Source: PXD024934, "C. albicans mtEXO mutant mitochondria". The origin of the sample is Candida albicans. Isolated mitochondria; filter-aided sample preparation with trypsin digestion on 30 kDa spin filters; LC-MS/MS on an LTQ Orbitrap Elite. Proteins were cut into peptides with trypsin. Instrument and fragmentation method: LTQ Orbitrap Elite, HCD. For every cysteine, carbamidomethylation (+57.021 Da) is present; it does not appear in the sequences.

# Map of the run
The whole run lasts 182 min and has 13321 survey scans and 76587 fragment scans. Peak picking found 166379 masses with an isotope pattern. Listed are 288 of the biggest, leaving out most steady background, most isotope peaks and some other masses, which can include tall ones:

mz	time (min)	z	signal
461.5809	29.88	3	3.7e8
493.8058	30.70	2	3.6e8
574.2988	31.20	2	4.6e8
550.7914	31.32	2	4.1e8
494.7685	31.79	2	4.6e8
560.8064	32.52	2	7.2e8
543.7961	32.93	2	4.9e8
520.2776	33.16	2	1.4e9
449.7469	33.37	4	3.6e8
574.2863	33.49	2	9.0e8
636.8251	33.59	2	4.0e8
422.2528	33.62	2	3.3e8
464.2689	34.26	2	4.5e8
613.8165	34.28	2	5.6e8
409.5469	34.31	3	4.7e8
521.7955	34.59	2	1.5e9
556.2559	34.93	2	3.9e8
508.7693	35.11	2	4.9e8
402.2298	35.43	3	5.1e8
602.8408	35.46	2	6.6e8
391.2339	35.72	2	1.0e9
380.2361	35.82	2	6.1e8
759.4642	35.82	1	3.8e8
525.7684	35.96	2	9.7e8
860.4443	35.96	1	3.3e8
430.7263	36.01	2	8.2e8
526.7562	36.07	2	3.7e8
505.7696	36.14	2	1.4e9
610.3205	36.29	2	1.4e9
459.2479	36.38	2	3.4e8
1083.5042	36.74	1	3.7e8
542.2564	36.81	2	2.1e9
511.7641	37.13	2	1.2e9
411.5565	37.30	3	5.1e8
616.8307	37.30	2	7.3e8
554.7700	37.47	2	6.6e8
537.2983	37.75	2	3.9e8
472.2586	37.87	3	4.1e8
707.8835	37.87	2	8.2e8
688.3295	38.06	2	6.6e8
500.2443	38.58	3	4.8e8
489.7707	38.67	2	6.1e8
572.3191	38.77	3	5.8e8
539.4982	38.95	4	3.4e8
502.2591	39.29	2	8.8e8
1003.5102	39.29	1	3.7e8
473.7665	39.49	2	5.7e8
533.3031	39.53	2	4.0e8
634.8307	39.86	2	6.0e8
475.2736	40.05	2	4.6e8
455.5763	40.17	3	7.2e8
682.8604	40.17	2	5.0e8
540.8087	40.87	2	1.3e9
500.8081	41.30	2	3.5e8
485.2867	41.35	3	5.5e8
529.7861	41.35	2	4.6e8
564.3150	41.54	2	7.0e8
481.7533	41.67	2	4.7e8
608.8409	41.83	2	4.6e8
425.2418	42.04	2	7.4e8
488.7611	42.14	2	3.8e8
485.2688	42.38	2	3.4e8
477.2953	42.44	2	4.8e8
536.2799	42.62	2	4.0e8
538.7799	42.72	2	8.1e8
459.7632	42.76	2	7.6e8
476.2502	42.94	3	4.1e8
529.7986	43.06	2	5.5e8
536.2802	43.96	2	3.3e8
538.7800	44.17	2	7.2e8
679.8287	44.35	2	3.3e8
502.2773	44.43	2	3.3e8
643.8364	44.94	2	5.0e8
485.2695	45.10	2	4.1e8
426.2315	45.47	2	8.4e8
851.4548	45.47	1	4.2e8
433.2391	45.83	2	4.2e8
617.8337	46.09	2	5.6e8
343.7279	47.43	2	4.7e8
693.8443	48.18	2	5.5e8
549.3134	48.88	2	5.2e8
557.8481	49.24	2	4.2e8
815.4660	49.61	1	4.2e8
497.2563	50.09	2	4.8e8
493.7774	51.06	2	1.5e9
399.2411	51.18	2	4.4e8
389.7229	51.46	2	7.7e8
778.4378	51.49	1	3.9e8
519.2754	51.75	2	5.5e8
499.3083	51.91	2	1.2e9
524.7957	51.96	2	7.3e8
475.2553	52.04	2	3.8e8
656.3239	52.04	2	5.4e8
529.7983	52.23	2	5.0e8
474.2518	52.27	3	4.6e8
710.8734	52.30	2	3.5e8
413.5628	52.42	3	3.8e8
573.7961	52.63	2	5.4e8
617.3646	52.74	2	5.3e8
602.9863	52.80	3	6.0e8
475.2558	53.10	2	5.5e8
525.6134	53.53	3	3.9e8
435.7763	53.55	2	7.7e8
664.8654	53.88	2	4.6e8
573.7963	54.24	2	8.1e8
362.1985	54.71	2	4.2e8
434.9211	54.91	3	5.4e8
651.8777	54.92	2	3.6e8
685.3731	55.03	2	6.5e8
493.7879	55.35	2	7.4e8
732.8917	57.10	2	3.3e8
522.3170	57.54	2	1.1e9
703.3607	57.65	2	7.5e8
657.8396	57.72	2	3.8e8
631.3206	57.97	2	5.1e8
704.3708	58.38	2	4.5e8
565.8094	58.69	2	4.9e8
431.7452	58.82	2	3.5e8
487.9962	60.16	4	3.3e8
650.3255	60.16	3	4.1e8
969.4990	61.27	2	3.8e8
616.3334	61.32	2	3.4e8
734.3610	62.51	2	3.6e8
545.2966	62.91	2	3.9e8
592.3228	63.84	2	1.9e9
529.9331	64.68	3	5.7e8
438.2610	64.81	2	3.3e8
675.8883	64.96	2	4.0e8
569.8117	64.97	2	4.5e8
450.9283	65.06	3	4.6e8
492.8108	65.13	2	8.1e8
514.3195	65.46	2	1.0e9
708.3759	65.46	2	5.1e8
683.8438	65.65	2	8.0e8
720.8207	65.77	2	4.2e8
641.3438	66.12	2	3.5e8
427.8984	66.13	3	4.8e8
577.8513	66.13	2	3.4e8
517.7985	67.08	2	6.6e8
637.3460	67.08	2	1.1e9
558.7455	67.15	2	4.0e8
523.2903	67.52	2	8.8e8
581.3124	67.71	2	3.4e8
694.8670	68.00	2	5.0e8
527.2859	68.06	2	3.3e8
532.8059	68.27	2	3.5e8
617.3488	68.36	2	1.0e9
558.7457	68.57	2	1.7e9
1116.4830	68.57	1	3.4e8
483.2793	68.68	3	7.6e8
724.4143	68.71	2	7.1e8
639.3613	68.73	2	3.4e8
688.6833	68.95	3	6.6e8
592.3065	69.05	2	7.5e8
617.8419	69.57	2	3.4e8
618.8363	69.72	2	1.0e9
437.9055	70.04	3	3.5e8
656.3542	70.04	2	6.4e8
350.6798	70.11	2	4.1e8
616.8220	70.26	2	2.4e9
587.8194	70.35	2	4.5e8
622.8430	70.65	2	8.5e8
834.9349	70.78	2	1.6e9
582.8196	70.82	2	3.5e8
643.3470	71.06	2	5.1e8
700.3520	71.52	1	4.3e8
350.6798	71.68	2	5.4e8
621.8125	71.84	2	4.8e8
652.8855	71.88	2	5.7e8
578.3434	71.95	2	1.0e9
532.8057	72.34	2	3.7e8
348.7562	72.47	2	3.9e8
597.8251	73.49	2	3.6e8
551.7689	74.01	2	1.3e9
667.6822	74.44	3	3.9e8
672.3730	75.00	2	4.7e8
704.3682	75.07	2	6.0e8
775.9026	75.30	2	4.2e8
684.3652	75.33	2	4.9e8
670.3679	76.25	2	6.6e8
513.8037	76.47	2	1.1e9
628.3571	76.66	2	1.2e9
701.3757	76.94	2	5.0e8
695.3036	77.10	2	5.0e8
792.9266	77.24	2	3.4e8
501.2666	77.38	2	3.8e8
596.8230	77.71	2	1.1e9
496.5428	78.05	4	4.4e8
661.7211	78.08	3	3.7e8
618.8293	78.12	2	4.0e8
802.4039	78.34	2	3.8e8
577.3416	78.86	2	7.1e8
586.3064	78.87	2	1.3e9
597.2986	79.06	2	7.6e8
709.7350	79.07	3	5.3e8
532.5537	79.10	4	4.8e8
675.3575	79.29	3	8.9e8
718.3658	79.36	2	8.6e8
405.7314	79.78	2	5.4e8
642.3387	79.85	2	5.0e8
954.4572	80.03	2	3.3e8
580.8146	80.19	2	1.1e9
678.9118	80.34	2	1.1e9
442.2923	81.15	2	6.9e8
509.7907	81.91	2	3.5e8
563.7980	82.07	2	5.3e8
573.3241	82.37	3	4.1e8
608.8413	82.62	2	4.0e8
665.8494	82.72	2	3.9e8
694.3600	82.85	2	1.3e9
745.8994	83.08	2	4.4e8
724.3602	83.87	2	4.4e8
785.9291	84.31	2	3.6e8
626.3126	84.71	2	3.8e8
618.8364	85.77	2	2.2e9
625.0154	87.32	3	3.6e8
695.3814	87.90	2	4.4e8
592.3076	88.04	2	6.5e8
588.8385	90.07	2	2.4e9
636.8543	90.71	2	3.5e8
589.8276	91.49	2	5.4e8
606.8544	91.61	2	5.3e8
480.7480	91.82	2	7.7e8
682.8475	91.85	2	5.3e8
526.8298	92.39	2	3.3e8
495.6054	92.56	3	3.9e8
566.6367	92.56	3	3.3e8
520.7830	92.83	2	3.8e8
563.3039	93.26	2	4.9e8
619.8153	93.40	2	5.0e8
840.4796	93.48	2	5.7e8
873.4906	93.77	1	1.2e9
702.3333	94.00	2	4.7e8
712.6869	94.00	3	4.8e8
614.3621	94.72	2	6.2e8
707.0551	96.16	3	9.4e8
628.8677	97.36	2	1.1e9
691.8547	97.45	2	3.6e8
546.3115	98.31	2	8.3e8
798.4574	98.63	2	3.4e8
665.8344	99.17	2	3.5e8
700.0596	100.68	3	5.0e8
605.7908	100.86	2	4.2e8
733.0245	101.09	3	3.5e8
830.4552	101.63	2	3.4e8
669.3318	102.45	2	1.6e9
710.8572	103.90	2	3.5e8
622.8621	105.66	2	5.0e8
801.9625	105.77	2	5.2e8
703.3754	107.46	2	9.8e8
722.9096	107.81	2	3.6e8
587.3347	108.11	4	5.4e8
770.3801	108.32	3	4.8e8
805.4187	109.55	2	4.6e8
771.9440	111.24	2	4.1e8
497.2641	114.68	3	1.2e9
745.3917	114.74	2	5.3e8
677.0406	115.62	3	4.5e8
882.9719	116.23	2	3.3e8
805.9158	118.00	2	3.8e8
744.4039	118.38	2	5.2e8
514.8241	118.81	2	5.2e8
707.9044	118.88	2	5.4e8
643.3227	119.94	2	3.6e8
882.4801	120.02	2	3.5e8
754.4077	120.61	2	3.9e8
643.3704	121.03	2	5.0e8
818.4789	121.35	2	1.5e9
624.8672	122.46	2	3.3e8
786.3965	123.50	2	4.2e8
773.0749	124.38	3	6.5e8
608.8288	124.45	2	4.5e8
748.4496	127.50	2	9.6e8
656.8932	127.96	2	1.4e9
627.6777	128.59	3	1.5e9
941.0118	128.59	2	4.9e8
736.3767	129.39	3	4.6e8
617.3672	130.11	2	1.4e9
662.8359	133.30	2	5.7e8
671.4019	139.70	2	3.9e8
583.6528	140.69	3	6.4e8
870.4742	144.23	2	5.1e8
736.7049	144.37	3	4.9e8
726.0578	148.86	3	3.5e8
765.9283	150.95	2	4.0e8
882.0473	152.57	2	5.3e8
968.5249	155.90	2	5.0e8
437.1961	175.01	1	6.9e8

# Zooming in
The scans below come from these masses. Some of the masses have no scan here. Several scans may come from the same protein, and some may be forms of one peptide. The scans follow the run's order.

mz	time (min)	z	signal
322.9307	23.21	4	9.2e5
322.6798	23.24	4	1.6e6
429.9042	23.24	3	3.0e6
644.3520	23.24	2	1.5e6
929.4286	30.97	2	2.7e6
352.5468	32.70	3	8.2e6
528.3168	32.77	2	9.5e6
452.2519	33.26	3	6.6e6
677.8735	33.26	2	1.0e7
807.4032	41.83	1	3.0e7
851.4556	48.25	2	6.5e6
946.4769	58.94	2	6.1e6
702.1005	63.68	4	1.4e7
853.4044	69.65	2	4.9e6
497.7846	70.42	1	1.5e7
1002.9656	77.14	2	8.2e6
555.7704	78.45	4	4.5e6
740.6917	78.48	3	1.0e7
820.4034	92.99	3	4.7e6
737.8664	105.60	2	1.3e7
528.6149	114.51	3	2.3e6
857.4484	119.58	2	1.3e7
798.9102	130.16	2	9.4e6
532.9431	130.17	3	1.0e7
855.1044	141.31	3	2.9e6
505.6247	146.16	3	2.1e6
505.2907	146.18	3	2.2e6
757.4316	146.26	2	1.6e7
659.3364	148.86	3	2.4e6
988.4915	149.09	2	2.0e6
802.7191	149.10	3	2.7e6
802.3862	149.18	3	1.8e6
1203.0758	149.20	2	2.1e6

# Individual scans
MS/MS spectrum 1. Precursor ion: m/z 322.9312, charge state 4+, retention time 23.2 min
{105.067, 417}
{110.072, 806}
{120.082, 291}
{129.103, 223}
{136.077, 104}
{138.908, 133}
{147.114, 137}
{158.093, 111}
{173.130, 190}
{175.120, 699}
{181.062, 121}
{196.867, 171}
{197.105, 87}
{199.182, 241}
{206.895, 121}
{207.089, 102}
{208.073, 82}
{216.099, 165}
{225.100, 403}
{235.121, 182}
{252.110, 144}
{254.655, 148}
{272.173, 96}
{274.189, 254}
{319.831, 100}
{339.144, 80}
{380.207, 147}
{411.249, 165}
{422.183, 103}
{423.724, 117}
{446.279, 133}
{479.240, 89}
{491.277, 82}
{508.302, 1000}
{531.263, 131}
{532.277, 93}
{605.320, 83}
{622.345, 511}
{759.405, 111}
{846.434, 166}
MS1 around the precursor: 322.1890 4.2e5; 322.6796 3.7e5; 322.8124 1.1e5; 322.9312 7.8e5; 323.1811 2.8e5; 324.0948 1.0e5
Match: LLSQSHNPHVR with an M+1 precursor
Posterior probability: 99%
Fragment ions:
  508.302 y4
  110.072 imm. H
  175.120 y1
  622.345 y5
  225.100 internal-SH
  274.189 y2
  199.182 a2
  235.121 internal-PH
  846.434 y7
  216.099 internal-SQ
  411.249 y3
  254.655 y4 2+
  380.207 y6 2+
  252.110 internal-HN
  531.263 y9 2+
  423.724 y7 2+
  158.093 y1-NH3
  759.405 y6
  207.089 internal-SH-H2O
  479.240 y8-NH3 2+
  197.105 internal-SH-CO
  605.320 y5-NH3
  491.277 y4-NH3
  339.144 internal-SHN

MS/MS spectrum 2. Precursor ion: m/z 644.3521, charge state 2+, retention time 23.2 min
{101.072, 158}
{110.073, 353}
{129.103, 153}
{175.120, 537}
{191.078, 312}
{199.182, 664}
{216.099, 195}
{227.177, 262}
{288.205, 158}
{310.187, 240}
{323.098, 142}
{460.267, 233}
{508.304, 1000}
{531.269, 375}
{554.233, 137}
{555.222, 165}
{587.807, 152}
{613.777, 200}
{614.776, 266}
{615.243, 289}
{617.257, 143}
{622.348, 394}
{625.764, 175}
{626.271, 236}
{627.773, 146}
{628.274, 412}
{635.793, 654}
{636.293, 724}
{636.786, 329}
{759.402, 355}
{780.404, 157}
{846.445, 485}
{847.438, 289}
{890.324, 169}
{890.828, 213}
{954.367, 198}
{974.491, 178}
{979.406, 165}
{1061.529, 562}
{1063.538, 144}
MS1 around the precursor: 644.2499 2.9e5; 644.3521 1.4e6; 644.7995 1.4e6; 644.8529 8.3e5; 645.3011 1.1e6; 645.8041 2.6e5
Match: LLSQSHNPHVR
Posterior probability: 99%
Fragment ions:
  508.304 y4
  199.182 a2
  1061.529 y9
  175.120 y1
  846.445 y7
  622.348 y5
  531.269 y9 2+
  759.402 y6
  110.073 imm. H
  227.177 b2
  216.099 internal-SQ
  974.491 y8
  101.072 imm. Q
  780.404 b7
  587.807 y10 2+

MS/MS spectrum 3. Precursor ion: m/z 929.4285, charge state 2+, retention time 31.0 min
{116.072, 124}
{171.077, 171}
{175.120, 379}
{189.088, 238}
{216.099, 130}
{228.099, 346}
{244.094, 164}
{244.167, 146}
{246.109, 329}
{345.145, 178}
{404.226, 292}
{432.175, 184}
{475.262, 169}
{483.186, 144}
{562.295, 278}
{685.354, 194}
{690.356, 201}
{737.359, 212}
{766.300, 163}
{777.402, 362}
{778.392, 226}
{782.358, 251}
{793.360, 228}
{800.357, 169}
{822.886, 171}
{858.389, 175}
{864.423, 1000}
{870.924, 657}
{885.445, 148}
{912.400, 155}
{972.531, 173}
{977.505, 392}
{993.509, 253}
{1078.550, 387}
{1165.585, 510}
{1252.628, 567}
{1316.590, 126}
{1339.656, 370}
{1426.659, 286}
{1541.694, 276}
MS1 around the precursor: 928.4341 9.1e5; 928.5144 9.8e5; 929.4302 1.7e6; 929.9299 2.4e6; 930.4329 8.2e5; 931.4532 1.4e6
Match: STGADSSSSTLSSQSASAAR
Posterior probability: 99%
Fragment ions:
  864.423 y9
  1252.628 y13
  1165.585 y12
  977.505 y10
  1078.550 y11
  175.120 y1
  1339.656 y14
  228.099 b3-H2O
  246.109 b3
  404.226 y4
  562.295 y6
  1541.694 y16
  189.088 b2
  690.356 y7
  432.175 b5
  345.145 internal-TGAD
  171.077 b2-H2O
  475.262 y5
  244.094 internal-GAD
  216.099 internal-SQ

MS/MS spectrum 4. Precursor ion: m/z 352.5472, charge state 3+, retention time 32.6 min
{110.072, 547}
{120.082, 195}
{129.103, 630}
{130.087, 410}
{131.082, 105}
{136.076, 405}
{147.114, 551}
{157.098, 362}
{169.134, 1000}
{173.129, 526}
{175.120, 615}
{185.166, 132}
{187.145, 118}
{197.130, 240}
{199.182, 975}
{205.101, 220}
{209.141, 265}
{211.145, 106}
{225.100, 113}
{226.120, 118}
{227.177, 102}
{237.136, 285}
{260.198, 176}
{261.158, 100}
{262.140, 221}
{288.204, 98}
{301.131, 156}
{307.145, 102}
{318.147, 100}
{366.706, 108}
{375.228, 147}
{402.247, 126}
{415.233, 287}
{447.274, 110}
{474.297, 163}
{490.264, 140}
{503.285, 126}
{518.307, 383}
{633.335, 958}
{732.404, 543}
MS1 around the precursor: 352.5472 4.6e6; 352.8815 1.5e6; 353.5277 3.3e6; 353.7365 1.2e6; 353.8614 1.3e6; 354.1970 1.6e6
Match: LIPVDTNKR
Posterior probability: 99%
Fragment ions:
  199.182 a2
  633.335 y5
  175.120 y1
  732.404 y6
  518.307 y4
  415.233 y7 2+
  366.706 y6 2+
  227.177 b2

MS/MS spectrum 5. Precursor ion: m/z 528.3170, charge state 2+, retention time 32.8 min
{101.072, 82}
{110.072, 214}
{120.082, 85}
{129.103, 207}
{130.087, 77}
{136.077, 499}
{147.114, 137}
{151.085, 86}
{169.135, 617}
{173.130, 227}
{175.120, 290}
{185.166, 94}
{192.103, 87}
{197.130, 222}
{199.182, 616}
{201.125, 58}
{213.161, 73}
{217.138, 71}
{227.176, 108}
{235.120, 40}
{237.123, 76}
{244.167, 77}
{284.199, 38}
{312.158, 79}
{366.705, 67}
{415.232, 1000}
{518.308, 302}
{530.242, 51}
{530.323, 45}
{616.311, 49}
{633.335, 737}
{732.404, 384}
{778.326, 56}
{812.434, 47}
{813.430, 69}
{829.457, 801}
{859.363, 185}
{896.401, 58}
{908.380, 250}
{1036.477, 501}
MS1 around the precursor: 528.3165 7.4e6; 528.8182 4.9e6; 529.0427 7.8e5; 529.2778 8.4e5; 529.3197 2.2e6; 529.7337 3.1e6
Same neutral mass as scan 4, at another charge and at about the same time. The peaks in common include scan 4's b2, y1, y4, y5, y6, y6 2+ and y7 2+.
Match: LIPVDTNKR
Posterior probability: 99%
Fragment ions:
  415.232 y7 2+
  829.457 y7
  633.335 y5
  169.135 internal-PV-CO
  199.182 a2
  732.404 y6
  518.308 y4
  175.120 y1
  197.130 internal-PV
  227.176 b2
  312.158 internal-PVD
  366.705 y6 2+
  616.311 y5-NH3
  812.434 y7-NH3

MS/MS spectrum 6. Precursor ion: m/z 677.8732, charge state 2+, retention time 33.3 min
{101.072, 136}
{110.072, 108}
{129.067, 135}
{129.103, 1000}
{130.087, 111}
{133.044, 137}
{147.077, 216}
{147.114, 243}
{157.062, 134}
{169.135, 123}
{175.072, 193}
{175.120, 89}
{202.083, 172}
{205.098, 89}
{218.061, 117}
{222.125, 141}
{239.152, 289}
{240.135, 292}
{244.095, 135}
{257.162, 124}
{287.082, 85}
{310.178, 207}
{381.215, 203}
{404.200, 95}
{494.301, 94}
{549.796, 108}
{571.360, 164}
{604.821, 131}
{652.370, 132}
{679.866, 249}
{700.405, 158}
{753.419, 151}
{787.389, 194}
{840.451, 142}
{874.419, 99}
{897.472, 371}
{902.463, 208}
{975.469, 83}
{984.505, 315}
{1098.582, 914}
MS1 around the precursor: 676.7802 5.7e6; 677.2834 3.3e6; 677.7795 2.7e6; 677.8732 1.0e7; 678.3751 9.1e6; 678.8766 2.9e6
Match: KQPVSDEPVTVR
Posterior probability: 90%
Fragment ions:
  1098.582 y10
  984.505 y9-NH3
  240.135 b2-NH3
  239.152 b2-H2O
  902.463 y8
  571.360 y5
  700.405 y6
  101.072 imm. Q
  604.821 y11-H2O 2+
  257.162 b2
  549.796 y10 2+
  175.120 y1

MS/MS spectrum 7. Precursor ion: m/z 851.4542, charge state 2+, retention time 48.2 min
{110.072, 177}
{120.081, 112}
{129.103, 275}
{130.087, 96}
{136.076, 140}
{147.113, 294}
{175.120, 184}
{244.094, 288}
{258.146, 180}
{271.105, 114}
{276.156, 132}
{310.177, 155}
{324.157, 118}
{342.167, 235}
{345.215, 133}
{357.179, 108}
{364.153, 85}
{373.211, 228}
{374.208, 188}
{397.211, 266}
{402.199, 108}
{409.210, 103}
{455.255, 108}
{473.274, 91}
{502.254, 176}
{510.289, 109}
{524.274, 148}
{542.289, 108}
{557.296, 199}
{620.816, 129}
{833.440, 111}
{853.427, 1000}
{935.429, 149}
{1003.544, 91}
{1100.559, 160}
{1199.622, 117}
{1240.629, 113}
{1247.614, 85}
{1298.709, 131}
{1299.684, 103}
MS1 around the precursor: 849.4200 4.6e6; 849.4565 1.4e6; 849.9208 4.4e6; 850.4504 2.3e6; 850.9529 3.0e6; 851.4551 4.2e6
Match: GSSGIVVLQDNKPEEK with an M+2 precursor
Posterior probability: 90%
Fragment ions:
  147.113 y1
  129.103 y1-H2O
  258.146 y2-H2O
  502.254 y4
  1100.559 y9
  276.156 y2
  1298.709 y11
  1199.622 y10
  271.105 b4-H2O
  357.179 internal-LQD
  402.199 b5
  130.087 y1-NH3

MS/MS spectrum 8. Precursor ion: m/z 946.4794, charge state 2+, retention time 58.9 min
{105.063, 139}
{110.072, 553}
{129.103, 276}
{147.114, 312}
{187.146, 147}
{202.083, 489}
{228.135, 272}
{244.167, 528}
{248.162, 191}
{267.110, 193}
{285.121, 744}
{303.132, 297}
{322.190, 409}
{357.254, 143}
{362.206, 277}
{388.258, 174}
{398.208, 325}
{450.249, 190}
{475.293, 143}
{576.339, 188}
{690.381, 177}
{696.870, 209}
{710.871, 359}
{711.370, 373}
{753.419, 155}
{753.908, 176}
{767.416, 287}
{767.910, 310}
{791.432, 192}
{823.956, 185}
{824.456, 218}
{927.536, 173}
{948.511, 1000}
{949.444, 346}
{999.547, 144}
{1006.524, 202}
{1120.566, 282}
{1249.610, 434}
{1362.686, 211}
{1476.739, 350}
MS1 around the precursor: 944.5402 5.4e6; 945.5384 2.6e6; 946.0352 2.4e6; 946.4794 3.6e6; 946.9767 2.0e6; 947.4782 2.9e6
Match: NSTINLENSQTNTLNTK
Posterior probability: 99%
Fragment ions:
  285.121 b3-H2O
  202.083 b2
  1249.610 y11
  1476.739 y13
  398.208 b4-H2O
  147.114 y1
  303.132 b3
  1120.566 y10
  362.206 y3
  129.103 y1-H2O
  228.135 internal-IN
  1362.686 y12
  1006.524 y9
  791.432 y7
  248.162 y2
  576.339 y5
  690.381 y6
  475.293 y4
Likely co-fragmented peptide: IAHQVVDHVHFHLIPK (2+, m/z 945.54): y2 244.167, b3 322.190, y3 357.254, b4 450.249, b9 999.547

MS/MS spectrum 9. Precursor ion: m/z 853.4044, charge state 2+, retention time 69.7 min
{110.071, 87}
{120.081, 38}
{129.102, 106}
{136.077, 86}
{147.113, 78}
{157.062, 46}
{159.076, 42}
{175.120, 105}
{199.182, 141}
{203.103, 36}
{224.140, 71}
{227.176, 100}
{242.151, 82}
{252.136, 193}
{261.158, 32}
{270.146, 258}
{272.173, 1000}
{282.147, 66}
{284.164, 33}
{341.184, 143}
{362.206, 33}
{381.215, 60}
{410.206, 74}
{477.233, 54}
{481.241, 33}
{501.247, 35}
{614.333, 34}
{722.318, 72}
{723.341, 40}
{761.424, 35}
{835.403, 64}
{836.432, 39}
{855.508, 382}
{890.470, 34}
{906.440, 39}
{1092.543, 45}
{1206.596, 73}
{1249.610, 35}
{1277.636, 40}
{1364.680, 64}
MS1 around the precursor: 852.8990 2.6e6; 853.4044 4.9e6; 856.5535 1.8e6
Match: LLTEDNNALNMDTNK
Posterior probability: 90%
Fragment ions:
  199.182 a2
  129.102 y1-H2O
  227.176 b2
  147.113 y1
  722.318 y6
  835.403 y7
  477.233 y4
  906.440 y8
  362.206 y3
  261.158 y2

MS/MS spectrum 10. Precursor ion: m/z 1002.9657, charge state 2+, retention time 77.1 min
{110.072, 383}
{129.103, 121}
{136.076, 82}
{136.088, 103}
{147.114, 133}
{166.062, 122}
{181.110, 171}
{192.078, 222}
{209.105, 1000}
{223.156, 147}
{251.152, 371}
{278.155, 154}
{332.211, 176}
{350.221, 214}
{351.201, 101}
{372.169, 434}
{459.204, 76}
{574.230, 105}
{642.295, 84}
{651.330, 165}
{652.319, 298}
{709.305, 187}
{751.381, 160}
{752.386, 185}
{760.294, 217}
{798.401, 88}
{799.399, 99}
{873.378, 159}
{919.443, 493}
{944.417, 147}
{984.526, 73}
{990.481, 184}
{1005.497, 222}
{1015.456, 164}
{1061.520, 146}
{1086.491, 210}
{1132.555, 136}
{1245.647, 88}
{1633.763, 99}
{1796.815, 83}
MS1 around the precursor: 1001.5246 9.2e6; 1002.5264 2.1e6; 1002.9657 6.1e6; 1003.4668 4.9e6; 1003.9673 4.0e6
Match: AHYSDGELAAAPIGNMEMK
Posterior probability: 99%
Fragment ions:
  209.105 b2
  919.443 y8
  372.169 b3
  110.072 imm. H
  760.294 b7
  1086.491 b11
  709.305 y6
  990.481 y9
  181.110 a2
  1015.456 b10
  873.378 b8
  278.155 y2
  944.417 b9
  1061.520 y10
  1132.555 y11
  147.114 y1
  129.103 y1-H2O
  574.230 b5
  1633.763 y16
  1245.647 y12
  642.295 internal-PIGNME
  136.076 imm. Y
  459.204 b4

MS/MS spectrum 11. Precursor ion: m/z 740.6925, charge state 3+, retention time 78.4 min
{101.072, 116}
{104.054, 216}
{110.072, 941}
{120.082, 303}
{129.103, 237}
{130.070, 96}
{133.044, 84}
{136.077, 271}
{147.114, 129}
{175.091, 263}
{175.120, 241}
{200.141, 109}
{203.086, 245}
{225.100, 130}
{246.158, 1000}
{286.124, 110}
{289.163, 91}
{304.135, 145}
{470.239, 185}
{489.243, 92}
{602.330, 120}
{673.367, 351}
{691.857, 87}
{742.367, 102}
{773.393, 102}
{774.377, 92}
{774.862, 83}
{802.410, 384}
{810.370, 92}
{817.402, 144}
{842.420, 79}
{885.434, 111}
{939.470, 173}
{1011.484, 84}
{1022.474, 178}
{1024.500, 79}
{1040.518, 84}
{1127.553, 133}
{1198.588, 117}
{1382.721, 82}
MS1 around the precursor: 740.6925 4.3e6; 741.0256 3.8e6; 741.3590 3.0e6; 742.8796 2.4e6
Match: MATFSHYALASTHEALQDAR
Posterior probability: 99%
Fragment ions:
  246.158 y2
  110.072 imm. H
  802.410 y7
  673.367 y6
  120.082 imm. F
  136.077 imm. Y
  175.091 a2
  203.086 b2
  175.120 y1
  104.054 imm. M
  470.239 y8 2+
  1022.474 b9
  939.470 y8
  304.135 b3
  1127.553 y10
  225.100 internal-SH
  602.330 y5
  1198.588 y11
  101.072 imm. Q
  885.434 y16 2+
  286.124 b3-H2O
  773.393 y14 2+
  489.243 y4
  691.857 y13 2+
  1040.518 y9
  1382.721 y13

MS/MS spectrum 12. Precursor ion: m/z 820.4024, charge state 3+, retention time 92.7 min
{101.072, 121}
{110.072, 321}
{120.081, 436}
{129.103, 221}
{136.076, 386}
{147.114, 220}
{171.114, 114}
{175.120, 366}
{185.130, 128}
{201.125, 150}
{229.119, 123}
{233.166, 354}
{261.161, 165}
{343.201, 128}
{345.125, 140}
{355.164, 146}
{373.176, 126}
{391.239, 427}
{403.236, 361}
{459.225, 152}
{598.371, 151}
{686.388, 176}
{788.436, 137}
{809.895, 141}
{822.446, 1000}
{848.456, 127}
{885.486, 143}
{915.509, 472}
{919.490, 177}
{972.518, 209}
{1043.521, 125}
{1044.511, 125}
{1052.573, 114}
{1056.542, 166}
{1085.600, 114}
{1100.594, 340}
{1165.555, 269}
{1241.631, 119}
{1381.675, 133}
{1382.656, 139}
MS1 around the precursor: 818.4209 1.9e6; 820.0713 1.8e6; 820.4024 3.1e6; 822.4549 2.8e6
Match: SGIDPEQIDYVNAHATSTVIGDR with an M+1 precursor
Posterior probability: 90%
Fragment ions:
  136.076 imm. Y
  175.120 y1
  110.072 imm. H
  919.490 y9
  1056.542 y10
  355.164 b4-H2O
  809.895 y15 2+
  848.456 y8
  373.176 b4
  1043.521 y19 2+
  101.072 imm. Q
  1241.631 y12

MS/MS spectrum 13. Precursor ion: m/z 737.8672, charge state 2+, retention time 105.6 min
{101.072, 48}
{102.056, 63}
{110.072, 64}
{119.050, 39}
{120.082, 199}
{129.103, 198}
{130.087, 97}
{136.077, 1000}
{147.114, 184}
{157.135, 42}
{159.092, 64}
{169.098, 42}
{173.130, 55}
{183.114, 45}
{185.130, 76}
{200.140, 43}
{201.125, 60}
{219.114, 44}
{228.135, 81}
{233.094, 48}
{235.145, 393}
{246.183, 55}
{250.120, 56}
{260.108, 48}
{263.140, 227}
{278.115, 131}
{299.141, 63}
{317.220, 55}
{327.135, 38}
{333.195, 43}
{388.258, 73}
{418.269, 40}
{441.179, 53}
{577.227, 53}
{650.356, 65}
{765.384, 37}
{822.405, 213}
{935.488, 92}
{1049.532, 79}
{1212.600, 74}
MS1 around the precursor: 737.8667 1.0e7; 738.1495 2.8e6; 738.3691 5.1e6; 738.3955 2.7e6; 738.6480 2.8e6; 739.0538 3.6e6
Match: VYYNLGDFDAAVK
Posterior probability: 99%
Fragment ions:
  136.077 imm. Y
  235.145 a2
  263.140 b2
  822.405 y8
  120.082 imm. F
  129.103 y1-H2O
  147.114 y1
  278.115 internal-YN
  130.087 y1-NH3
  935.488 y9
  228.135 internal-NL
  1049.532 y10
  1212.600 y11
  388.258 y4
  650.356 y6
  299.141 internal-YY-CO
  250.120 internal-YN-CO
  317.220 y3
  246.183 y2
  441.179 internal-YYN
  200.140 internal-NL-CO
  327.135 internal-YY
  765.384 y7

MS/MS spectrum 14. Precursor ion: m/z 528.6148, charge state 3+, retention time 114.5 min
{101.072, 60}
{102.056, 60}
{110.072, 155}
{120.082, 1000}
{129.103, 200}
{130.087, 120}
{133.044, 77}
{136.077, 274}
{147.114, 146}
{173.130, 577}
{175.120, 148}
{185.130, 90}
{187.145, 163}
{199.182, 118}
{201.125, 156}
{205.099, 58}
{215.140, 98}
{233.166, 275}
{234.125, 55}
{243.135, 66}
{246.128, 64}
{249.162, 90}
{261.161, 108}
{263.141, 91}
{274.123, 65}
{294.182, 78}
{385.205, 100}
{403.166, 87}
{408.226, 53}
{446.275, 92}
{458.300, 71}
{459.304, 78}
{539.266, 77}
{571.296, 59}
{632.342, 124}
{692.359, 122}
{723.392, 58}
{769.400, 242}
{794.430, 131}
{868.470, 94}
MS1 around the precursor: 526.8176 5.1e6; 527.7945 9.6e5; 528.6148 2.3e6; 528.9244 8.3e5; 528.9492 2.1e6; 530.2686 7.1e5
Match: SLLECLVHADSAIR
Posterior probability: 99%
Fragment ions:
  173.130 a2
  769.400 y7
  201.125 b2
  110.072 imm. H
  175.120 y1
  632.342 y6
  692.359 y12 2+
  385.205 y7 2+
  868.470 y8
  446.275 y4
  403.166 internal-LEC
  133.044 imm. C(cam)
  102.056 imm. E
  571.296 y10 2+
Likely co-fragmented peptide: LFAAIMNFK (2+, m/z 527.79): y1 147.114, b2 261.161, y2 294.182, y3 408.226, y4 539.266, y6 723.392, y7 794.430

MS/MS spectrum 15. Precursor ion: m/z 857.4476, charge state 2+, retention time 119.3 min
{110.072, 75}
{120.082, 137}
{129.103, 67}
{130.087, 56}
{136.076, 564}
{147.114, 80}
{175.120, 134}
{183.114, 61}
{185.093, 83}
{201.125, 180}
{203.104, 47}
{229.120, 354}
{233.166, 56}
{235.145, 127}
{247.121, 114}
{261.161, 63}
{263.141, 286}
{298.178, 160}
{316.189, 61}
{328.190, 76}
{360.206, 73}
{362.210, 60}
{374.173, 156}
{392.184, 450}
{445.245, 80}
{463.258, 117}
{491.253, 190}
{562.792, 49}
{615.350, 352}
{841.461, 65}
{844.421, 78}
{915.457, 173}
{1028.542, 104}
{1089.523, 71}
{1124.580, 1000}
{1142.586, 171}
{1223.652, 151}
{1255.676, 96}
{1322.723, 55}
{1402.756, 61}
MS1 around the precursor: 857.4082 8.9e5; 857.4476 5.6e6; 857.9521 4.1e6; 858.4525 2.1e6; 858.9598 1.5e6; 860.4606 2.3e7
Match: EVYVVPGETALAFYR
Posterior probability: 90%
Fragment ions:
  1124.580 y10
  136.076 imm. Y
  392.184 b3
  229.120 b2
  263.141 internal-VY
  491.253 b4
  201.125 a2
  374.173 b3-H2O
  1223.652 y11
  120.082 imm. F
  175.120 y1
  235.145 internal-VY-CO
  463.258 a4
  841.461 y7
  362.210 internal-VYV
  1322.723 y12
  562.792 y10 2+

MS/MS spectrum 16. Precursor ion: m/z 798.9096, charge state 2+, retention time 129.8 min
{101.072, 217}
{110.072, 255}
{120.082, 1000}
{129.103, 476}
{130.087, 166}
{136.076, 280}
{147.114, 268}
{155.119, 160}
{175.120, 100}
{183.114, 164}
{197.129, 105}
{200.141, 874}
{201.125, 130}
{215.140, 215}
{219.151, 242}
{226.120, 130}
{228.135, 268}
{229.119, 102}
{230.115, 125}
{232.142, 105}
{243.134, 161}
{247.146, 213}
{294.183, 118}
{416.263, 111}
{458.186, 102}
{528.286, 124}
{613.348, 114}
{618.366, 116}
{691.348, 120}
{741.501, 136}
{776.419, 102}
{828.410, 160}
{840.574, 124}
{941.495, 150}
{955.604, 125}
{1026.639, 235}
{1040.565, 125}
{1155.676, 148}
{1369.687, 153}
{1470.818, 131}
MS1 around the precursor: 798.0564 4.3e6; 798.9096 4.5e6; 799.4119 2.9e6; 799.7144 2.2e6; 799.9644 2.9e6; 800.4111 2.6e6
Match: NIDDVVLHYSFFK
Posterior probability: 99%
Fragment ions:
  120.082 imm. F
  200.141 a2
  129.103 y1-H2O
  136.076 imm. Y
  228.135 b2
  147.114 y1
  110.072 imm. H
  130.087 y1-NH3
  828.410 y6
  1369.687 y11
  941.495 y7
  201.125 internal-ID-CO
  1040.565 y8
  528.286 y4
  691.348 y5
  294.183 y2
  229.119 internal-ID
  458.186 b4

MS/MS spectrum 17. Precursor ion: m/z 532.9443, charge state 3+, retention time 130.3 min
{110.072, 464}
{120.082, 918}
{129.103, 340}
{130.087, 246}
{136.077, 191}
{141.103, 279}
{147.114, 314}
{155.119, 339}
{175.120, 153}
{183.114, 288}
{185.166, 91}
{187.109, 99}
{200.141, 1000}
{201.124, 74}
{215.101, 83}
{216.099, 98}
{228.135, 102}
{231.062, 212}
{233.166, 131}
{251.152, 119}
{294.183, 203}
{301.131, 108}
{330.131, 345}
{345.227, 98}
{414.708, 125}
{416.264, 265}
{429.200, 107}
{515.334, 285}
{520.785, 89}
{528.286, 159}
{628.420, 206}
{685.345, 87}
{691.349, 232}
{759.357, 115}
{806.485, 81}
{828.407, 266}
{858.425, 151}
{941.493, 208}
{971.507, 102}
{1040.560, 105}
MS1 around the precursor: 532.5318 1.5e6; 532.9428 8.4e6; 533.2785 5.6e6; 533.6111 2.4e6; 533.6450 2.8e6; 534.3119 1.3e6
The same neutral mass as scan 16, in a different charge state and at about the same time. The peaks in common include scan 16's b2, y1, y2, y4, y5, y6, y7 and y8.
Match: NIDDVVLHYSFFK
Posterior probability: 99%
Fragment ions:
  200.141 a2
  120.082 imm. F
  110.072 imm. H
  330.131 internal-DDV
  129.103 y1-H2O
  147.114 y1
  828.407 y6
  130.087 y1-NH3
  691.349 y5
  231.062 internal-DD
  941.493 y7
  294.183 y2
  136.077 imm. Y
  528.286 y4
  414.708 y6 2+
  251.152 internal-LH
  301.131 internal-HY
  429.200 internal-DDVV
  1040.560 y8
  228.135 b2
  520.785 y8 2+
  685.345 y11 2+

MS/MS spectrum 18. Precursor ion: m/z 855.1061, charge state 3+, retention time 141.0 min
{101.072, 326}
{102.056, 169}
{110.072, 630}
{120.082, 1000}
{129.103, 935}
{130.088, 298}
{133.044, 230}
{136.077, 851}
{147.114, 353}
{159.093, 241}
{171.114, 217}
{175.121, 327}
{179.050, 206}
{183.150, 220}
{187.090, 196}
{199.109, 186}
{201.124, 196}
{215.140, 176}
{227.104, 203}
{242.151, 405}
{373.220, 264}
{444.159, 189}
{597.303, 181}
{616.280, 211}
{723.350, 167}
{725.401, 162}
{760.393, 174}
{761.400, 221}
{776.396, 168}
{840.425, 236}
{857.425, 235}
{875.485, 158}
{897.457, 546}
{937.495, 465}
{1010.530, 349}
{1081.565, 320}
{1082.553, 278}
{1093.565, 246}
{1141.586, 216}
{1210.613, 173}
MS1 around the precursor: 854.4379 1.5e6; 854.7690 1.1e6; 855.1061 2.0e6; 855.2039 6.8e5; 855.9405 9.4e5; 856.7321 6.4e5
Match: GPLHSVSTACATGLQAIGDGFNFLK with an M+2 precursor
Posterior probability: 85%
Other candidates: other (15%)
Fragment ions:
  120.082 imm. F
  129.103 y1-H2O
  110.072 imm. H
  897.457 y8
  242.151 internal-AIG
  147.114 y1
  1010.530 y9
  101.072 imm. Q
  1081.565 y10
  130.088 y1-NH3
  840.425 y7
  133.044 imm. C(cam)
  761.400 b8-H2O
  776.396 b16 2+
  725.401 y6

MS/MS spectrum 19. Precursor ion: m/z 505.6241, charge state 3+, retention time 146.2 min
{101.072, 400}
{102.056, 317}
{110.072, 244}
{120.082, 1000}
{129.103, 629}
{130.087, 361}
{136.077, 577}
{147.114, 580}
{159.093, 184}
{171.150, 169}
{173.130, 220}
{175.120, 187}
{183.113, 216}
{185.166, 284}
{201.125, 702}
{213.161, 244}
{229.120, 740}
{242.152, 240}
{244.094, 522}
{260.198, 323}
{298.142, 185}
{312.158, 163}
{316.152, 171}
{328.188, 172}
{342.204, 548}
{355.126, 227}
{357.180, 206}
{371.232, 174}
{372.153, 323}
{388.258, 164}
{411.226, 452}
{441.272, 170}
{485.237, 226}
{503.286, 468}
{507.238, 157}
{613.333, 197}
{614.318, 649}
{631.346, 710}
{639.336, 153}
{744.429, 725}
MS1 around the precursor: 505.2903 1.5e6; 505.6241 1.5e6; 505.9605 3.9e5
Match: LDLVESILQDQIK with an M+1 precursor
Posterior probability: 99%
Fragment ions:
  229.120 b2
  744.429 y6
  631.346 y5
  201.125 a2
  614.318 y5-NH3
  129.103 y1-H2O
  147.114 y1
  342.204 b3
  244.094 internal-QD
  503.286 y4
  101.072 imm. Q
  130.087 y1-NH3
  372.153 internal-QDQ
  260.198 y2
  102.056 imm. E
  185.166 internal-LV-CO
  213.161 internal-LV
  242.152 internal-LQ
  485.237 internal-LQDQ
  357.180 internal-LQD
  613.333 y5-H2O
  298.142 internal-VES-H2O
  371.232 y3-NH3
  328.188 internal-DLV
  316.152 internal-VES
  441.272 b4
  388.258 y3
  639.336 b6-H2O

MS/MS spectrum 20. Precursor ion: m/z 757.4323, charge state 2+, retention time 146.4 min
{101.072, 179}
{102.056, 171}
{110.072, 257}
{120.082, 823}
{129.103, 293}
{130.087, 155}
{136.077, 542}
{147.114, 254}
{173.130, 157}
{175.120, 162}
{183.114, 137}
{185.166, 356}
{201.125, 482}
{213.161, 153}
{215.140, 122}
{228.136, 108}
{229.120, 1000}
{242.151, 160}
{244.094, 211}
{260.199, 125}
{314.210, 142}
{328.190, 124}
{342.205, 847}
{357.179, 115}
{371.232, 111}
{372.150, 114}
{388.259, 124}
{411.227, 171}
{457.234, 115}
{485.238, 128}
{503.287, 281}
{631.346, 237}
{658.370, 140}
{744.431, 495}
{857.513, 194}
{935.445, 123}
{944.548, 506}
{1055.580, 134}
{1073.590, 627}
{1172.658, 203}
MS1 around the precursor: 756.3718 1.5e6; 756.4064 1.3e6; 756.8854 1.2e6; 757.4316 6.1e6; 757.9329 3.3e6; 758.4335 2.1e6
Match: LDLVESILQDQIK
Posterior probability: 99%
Fragment ions:
  229.120 b2
  342.205 b3
  1073.590 y9
  944.548 y8
  744.431 y6
  201.125 a2
  185.166 internal-LV-CO
  129.103 y1-H2O
  503.287 y4
  147.114 y1
  631.346 y5
  244.094 internal-QD
  1172.658 y10
  857.513 y7
  101.072 imm. Q
  102.056 imm. E
  242.151 internal-LQ
  130.087 y1-NH3
  213.161 internal-LV
  314.210 a3
  1055.580 y9-H2O
  485.238 internal-LQDQ
  260.199 y2
  388.259 y3
  328.190 internal-DLV
  357.179 internal-LQD
  457.234 internal-DLVE
  371.232 y3-NH3

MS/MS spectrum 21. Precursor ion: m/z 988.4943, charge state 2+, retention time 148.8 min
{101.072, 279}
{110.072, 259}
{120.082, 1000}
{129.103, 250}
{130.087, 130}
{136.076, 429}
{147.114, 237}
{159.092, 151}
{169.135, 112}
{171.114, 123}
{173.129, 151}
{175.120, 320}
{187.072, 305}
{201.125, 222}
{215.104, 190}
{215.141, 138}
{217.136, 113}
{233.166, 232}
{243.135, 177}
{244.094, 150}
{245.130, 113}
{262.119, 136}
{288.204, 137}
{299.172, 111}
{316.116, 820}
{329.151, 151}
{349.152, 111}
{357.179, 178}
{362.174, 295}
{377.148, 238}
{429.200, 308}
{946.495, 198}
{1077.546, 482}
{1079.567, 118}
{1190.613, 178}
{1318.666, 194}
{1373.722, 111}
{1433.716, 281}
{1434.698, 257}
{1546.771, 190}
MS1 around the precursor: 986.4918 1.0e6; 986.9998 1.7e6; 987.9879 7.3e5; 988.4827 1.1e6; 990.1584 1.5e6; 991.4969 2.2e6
Match: ADEIIDQLMNQESSILR with an M+1 precursor
Posterior probability: 98%
Fragment ions:
  316.116 b3
  1077.546 y9
  175.120 y1
  429.200 b4
  187.072 b2
  1433.716 y12
  101.072 imm. Q
  946.495 y8
  1318.666 y11
  1546.771 y13
  1190.613 y10
  357.179 internal-IDQ
  288.204 y2

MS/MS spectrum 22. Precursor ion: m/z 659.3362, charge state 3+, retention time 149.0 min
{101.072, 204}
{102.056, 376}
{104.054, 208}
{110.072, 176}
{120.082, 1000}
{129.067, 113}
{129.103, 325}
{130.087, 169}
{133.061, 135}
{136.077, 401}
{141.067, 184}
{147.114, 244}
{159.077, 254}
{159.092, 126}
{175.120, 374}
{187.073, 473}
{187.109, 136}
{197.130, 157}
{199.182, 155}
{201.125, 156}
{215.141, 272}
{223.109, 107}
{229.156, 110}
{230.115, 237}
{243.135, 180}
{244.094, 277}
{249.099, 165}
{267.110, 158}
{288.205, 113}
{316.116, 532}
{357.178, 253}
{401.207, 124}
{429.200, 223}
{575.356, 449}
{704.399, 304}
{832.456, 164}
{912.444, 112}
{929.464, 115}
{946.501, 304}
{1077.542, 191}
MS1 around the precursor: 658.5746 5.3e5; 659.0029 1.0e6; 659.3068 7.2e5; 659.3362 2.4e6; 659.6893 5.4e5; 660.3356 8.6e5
Match: ADEIIDQLMNQESSILR with an M+1 precursor
Posterior probability: 99%
Fragment ions:
  316.116 b3
  187.073 b2
  575.356 y5
  102.056 imm. E
  175.120 y1
  704.399 y6
  946.501 y8
  159.077 a2
  357.178 internal-IDQ
  429.200 b4
  104.054 imm. M
  101.072 imm. Q
  1077.542 y9
  832.456 y7
  401.207 a4
  288.205 y2

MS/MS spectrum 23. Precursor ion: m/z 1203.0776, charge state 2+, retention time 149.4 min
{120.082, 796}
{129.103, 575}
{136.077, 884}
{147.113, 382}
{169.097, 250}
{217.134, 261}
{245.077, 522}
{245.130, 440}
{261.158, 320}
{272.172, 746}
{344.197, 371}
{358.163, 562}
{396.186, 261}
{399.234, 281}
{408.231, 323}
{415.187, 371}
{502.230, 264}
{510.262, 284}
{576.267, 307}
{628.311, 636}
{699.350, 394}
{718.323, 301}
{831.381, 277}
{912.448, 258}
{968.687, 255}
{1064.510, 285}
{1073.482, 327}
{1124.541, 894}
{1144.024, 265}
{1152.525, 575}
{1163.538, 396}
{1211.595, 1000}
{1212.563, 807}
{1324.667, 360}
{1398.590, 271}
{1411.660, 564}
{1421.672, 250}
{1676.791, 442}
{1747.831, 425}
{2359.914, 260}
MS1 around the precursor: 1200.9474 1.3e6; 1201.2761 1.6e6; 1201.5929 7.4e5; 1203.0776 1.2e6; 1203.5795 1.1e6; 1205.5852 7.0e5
Match: EDIIGMATYSISPDNVAGYFNK
Posterior probability: 99%
Fragment ions:
  1124.541 y10
  136.077 imm. Y
  120.082 imm. F
  628.311 y5
  129.103 y1-H2O
  1411.660 y13
  358.163 b3
  245.077 b2
  699.350 y6
  147.113 y1
  1324.667 y12
  408.231 y3
  261.158 y2
  510.262 b5-H2O
  831.381 b8
  912.448 y8

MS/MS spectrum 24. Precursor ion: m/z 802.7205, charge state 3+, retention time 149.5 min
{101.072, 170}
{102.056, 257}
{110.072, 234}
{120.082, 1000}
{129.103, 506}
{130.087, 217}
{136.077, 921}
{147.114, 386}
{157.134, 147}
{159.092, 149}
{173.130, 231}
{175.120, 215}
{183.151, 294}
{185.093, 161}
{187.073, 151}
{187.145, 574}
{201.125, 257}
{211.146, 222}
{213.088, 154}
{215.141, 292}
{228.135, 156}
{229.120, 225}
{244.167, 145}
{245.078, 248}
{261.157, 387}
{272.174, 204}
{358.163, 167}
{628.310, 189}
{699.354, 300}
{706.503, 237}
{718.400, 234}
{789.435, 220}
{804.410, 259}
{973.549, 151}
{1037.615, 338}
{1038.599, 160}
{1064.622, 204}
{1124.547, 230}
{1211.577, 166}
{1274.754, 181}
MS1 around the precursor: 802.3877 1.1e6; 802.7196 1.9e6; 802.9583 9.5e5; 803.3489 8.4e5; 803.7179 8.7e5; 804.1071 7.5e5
Match: EDIIGMATYSISPDNVAGYFNK with an M+1 precursor
Posterior probability: 90%
Fragment ions:
  120.082 imm. F
  136.077 imm. Y
  129.103 y1-H2O
  261.157 y2
  147.114 y1
  699.354 y6
  201.125 internal-SI
  102.056 a1
  245.078 b2
  173.130 internal-SI-CO
  1124.547 y10
  229.120 internal-DI
  130.087 y1-NH3
  628.310 y5
  358.163 b3
  1211.577 y11
  185.093 internal-SP
  228.135 internal-VAG
  213.088 internal-PD

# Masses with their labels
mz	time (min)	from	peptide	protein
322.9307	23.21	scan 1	LLSQSHNPHVR with an M+1 precursor	RPN2
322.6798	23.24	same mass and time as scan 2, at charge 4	LLSQSHNPHVR	RPN2
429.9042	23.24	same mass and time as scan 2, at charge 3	LLSQSHNPHVR	RPN2
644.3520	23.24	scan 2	LLSQSHNPHVR	RPN2
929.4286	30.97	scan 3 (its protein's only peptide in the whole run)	STGADSSSSTLSSQSASAAR	Inositol phosphorylceramide synthase regulatory subunit KEI1 (A0A1D8PEZ7) (rests on one peptide)
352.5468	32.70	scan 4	LIPVDTNKR	COX11
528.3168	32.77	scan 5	LIPVDTNKR	COX11
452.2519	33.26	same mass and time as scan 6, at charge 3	KQPVSDEPVTVR	RPN2
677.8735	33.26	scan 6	KQPVSDEPVTVR	RPN2
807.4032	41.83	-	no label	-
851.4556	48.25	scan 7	GSSGIVVLQDNKPEEK with an M+2 precursor	RPN2
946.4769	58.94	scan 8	NSTINLENSQTNTLNTK	RPN2
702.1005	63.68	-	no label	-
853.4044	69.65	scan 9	LLTEDNNALNMDTNK	CEM1
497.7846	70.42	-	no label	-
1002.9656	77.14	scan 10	AHYSDGELAAAPIGNMEMK	COX11
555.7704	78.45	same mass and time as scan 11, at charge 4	MATFSHYALASTHEALQDAR	CEM1
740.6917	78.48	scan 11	MATFSHYALASTHEALQDAR	CEM1
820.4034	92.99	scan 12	SGIDPEQIDYVNAHATSTVIGDR with an M+1 precursor	CEM1
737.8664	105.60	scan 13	VYYNLGDFDAAVK	RPN2
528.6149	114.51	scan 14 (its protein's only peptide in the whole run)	SLLECLVHADSAIR	tRNA methylation protein (A0A1D8PIS7) (rests on one peptide)
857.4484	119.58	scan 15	EVYVVPGETALAFYR	COX11
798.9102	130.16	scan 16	NIDDVVLHYSFFK	COX11
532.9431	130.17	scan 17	NIDDVVLHYSFFK	COX11
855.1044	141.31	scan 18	GPLHSVSTACATGLQAIGDGFNFLK with an M+2 precursor	CEM1
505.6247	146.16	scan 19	LDLVESILQDQIK with an M+1 precursor	RPN2
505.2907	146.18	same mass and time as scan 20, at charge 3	LDLVESILQDQIK	RPN2
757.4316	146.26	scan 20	LDLVESILQDQIK	RPN2
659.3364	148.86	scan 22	ADEIIDQLMNQESSILR with an M+1 precursor	RPN2
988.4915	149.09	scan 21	ADEIIDQLMNQESSILR with an M+1 precursor	RPN2
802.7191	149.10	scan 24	EDIIGMATYSISPDNVAGYFNK with an M+1 precursor	COX11
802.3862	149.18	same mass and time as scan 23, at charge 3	EDIIGMATYSISPDNVAGYFNK	COX11
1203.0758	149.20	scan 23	EDIIGMATYSISPDNVAGYFNK	COX11

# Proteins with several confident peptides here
- Scans 1, 2, 6, 7, 8, 13, 19, 20, 21 and 22: 7 peptides of 26S proteasome regulatory subunit RPN2 (RPN2, Q5A3L0). These scans cover residues 68-80, 158-170, 531-547, 607-617, 711-727, 856-867 and 905-920 of its 952 residues.
- Scans 4, 5, 10, 15, 16, 17, 23 and 24: 5 peptides of Cox11p (COX11, Q59PA0). These scans cover residues 127-135, 158-172, 179-200 and 237-268 of its 273 residues.
- Scans 9, 11, 12 and 18: 4 peptides of 3-oxoacyl-[acyl-carrier-protein] synthase (CEM1, Q5ANC6). These scans cover residues 82-116, 171-195 and 313-335 of its 441 residues.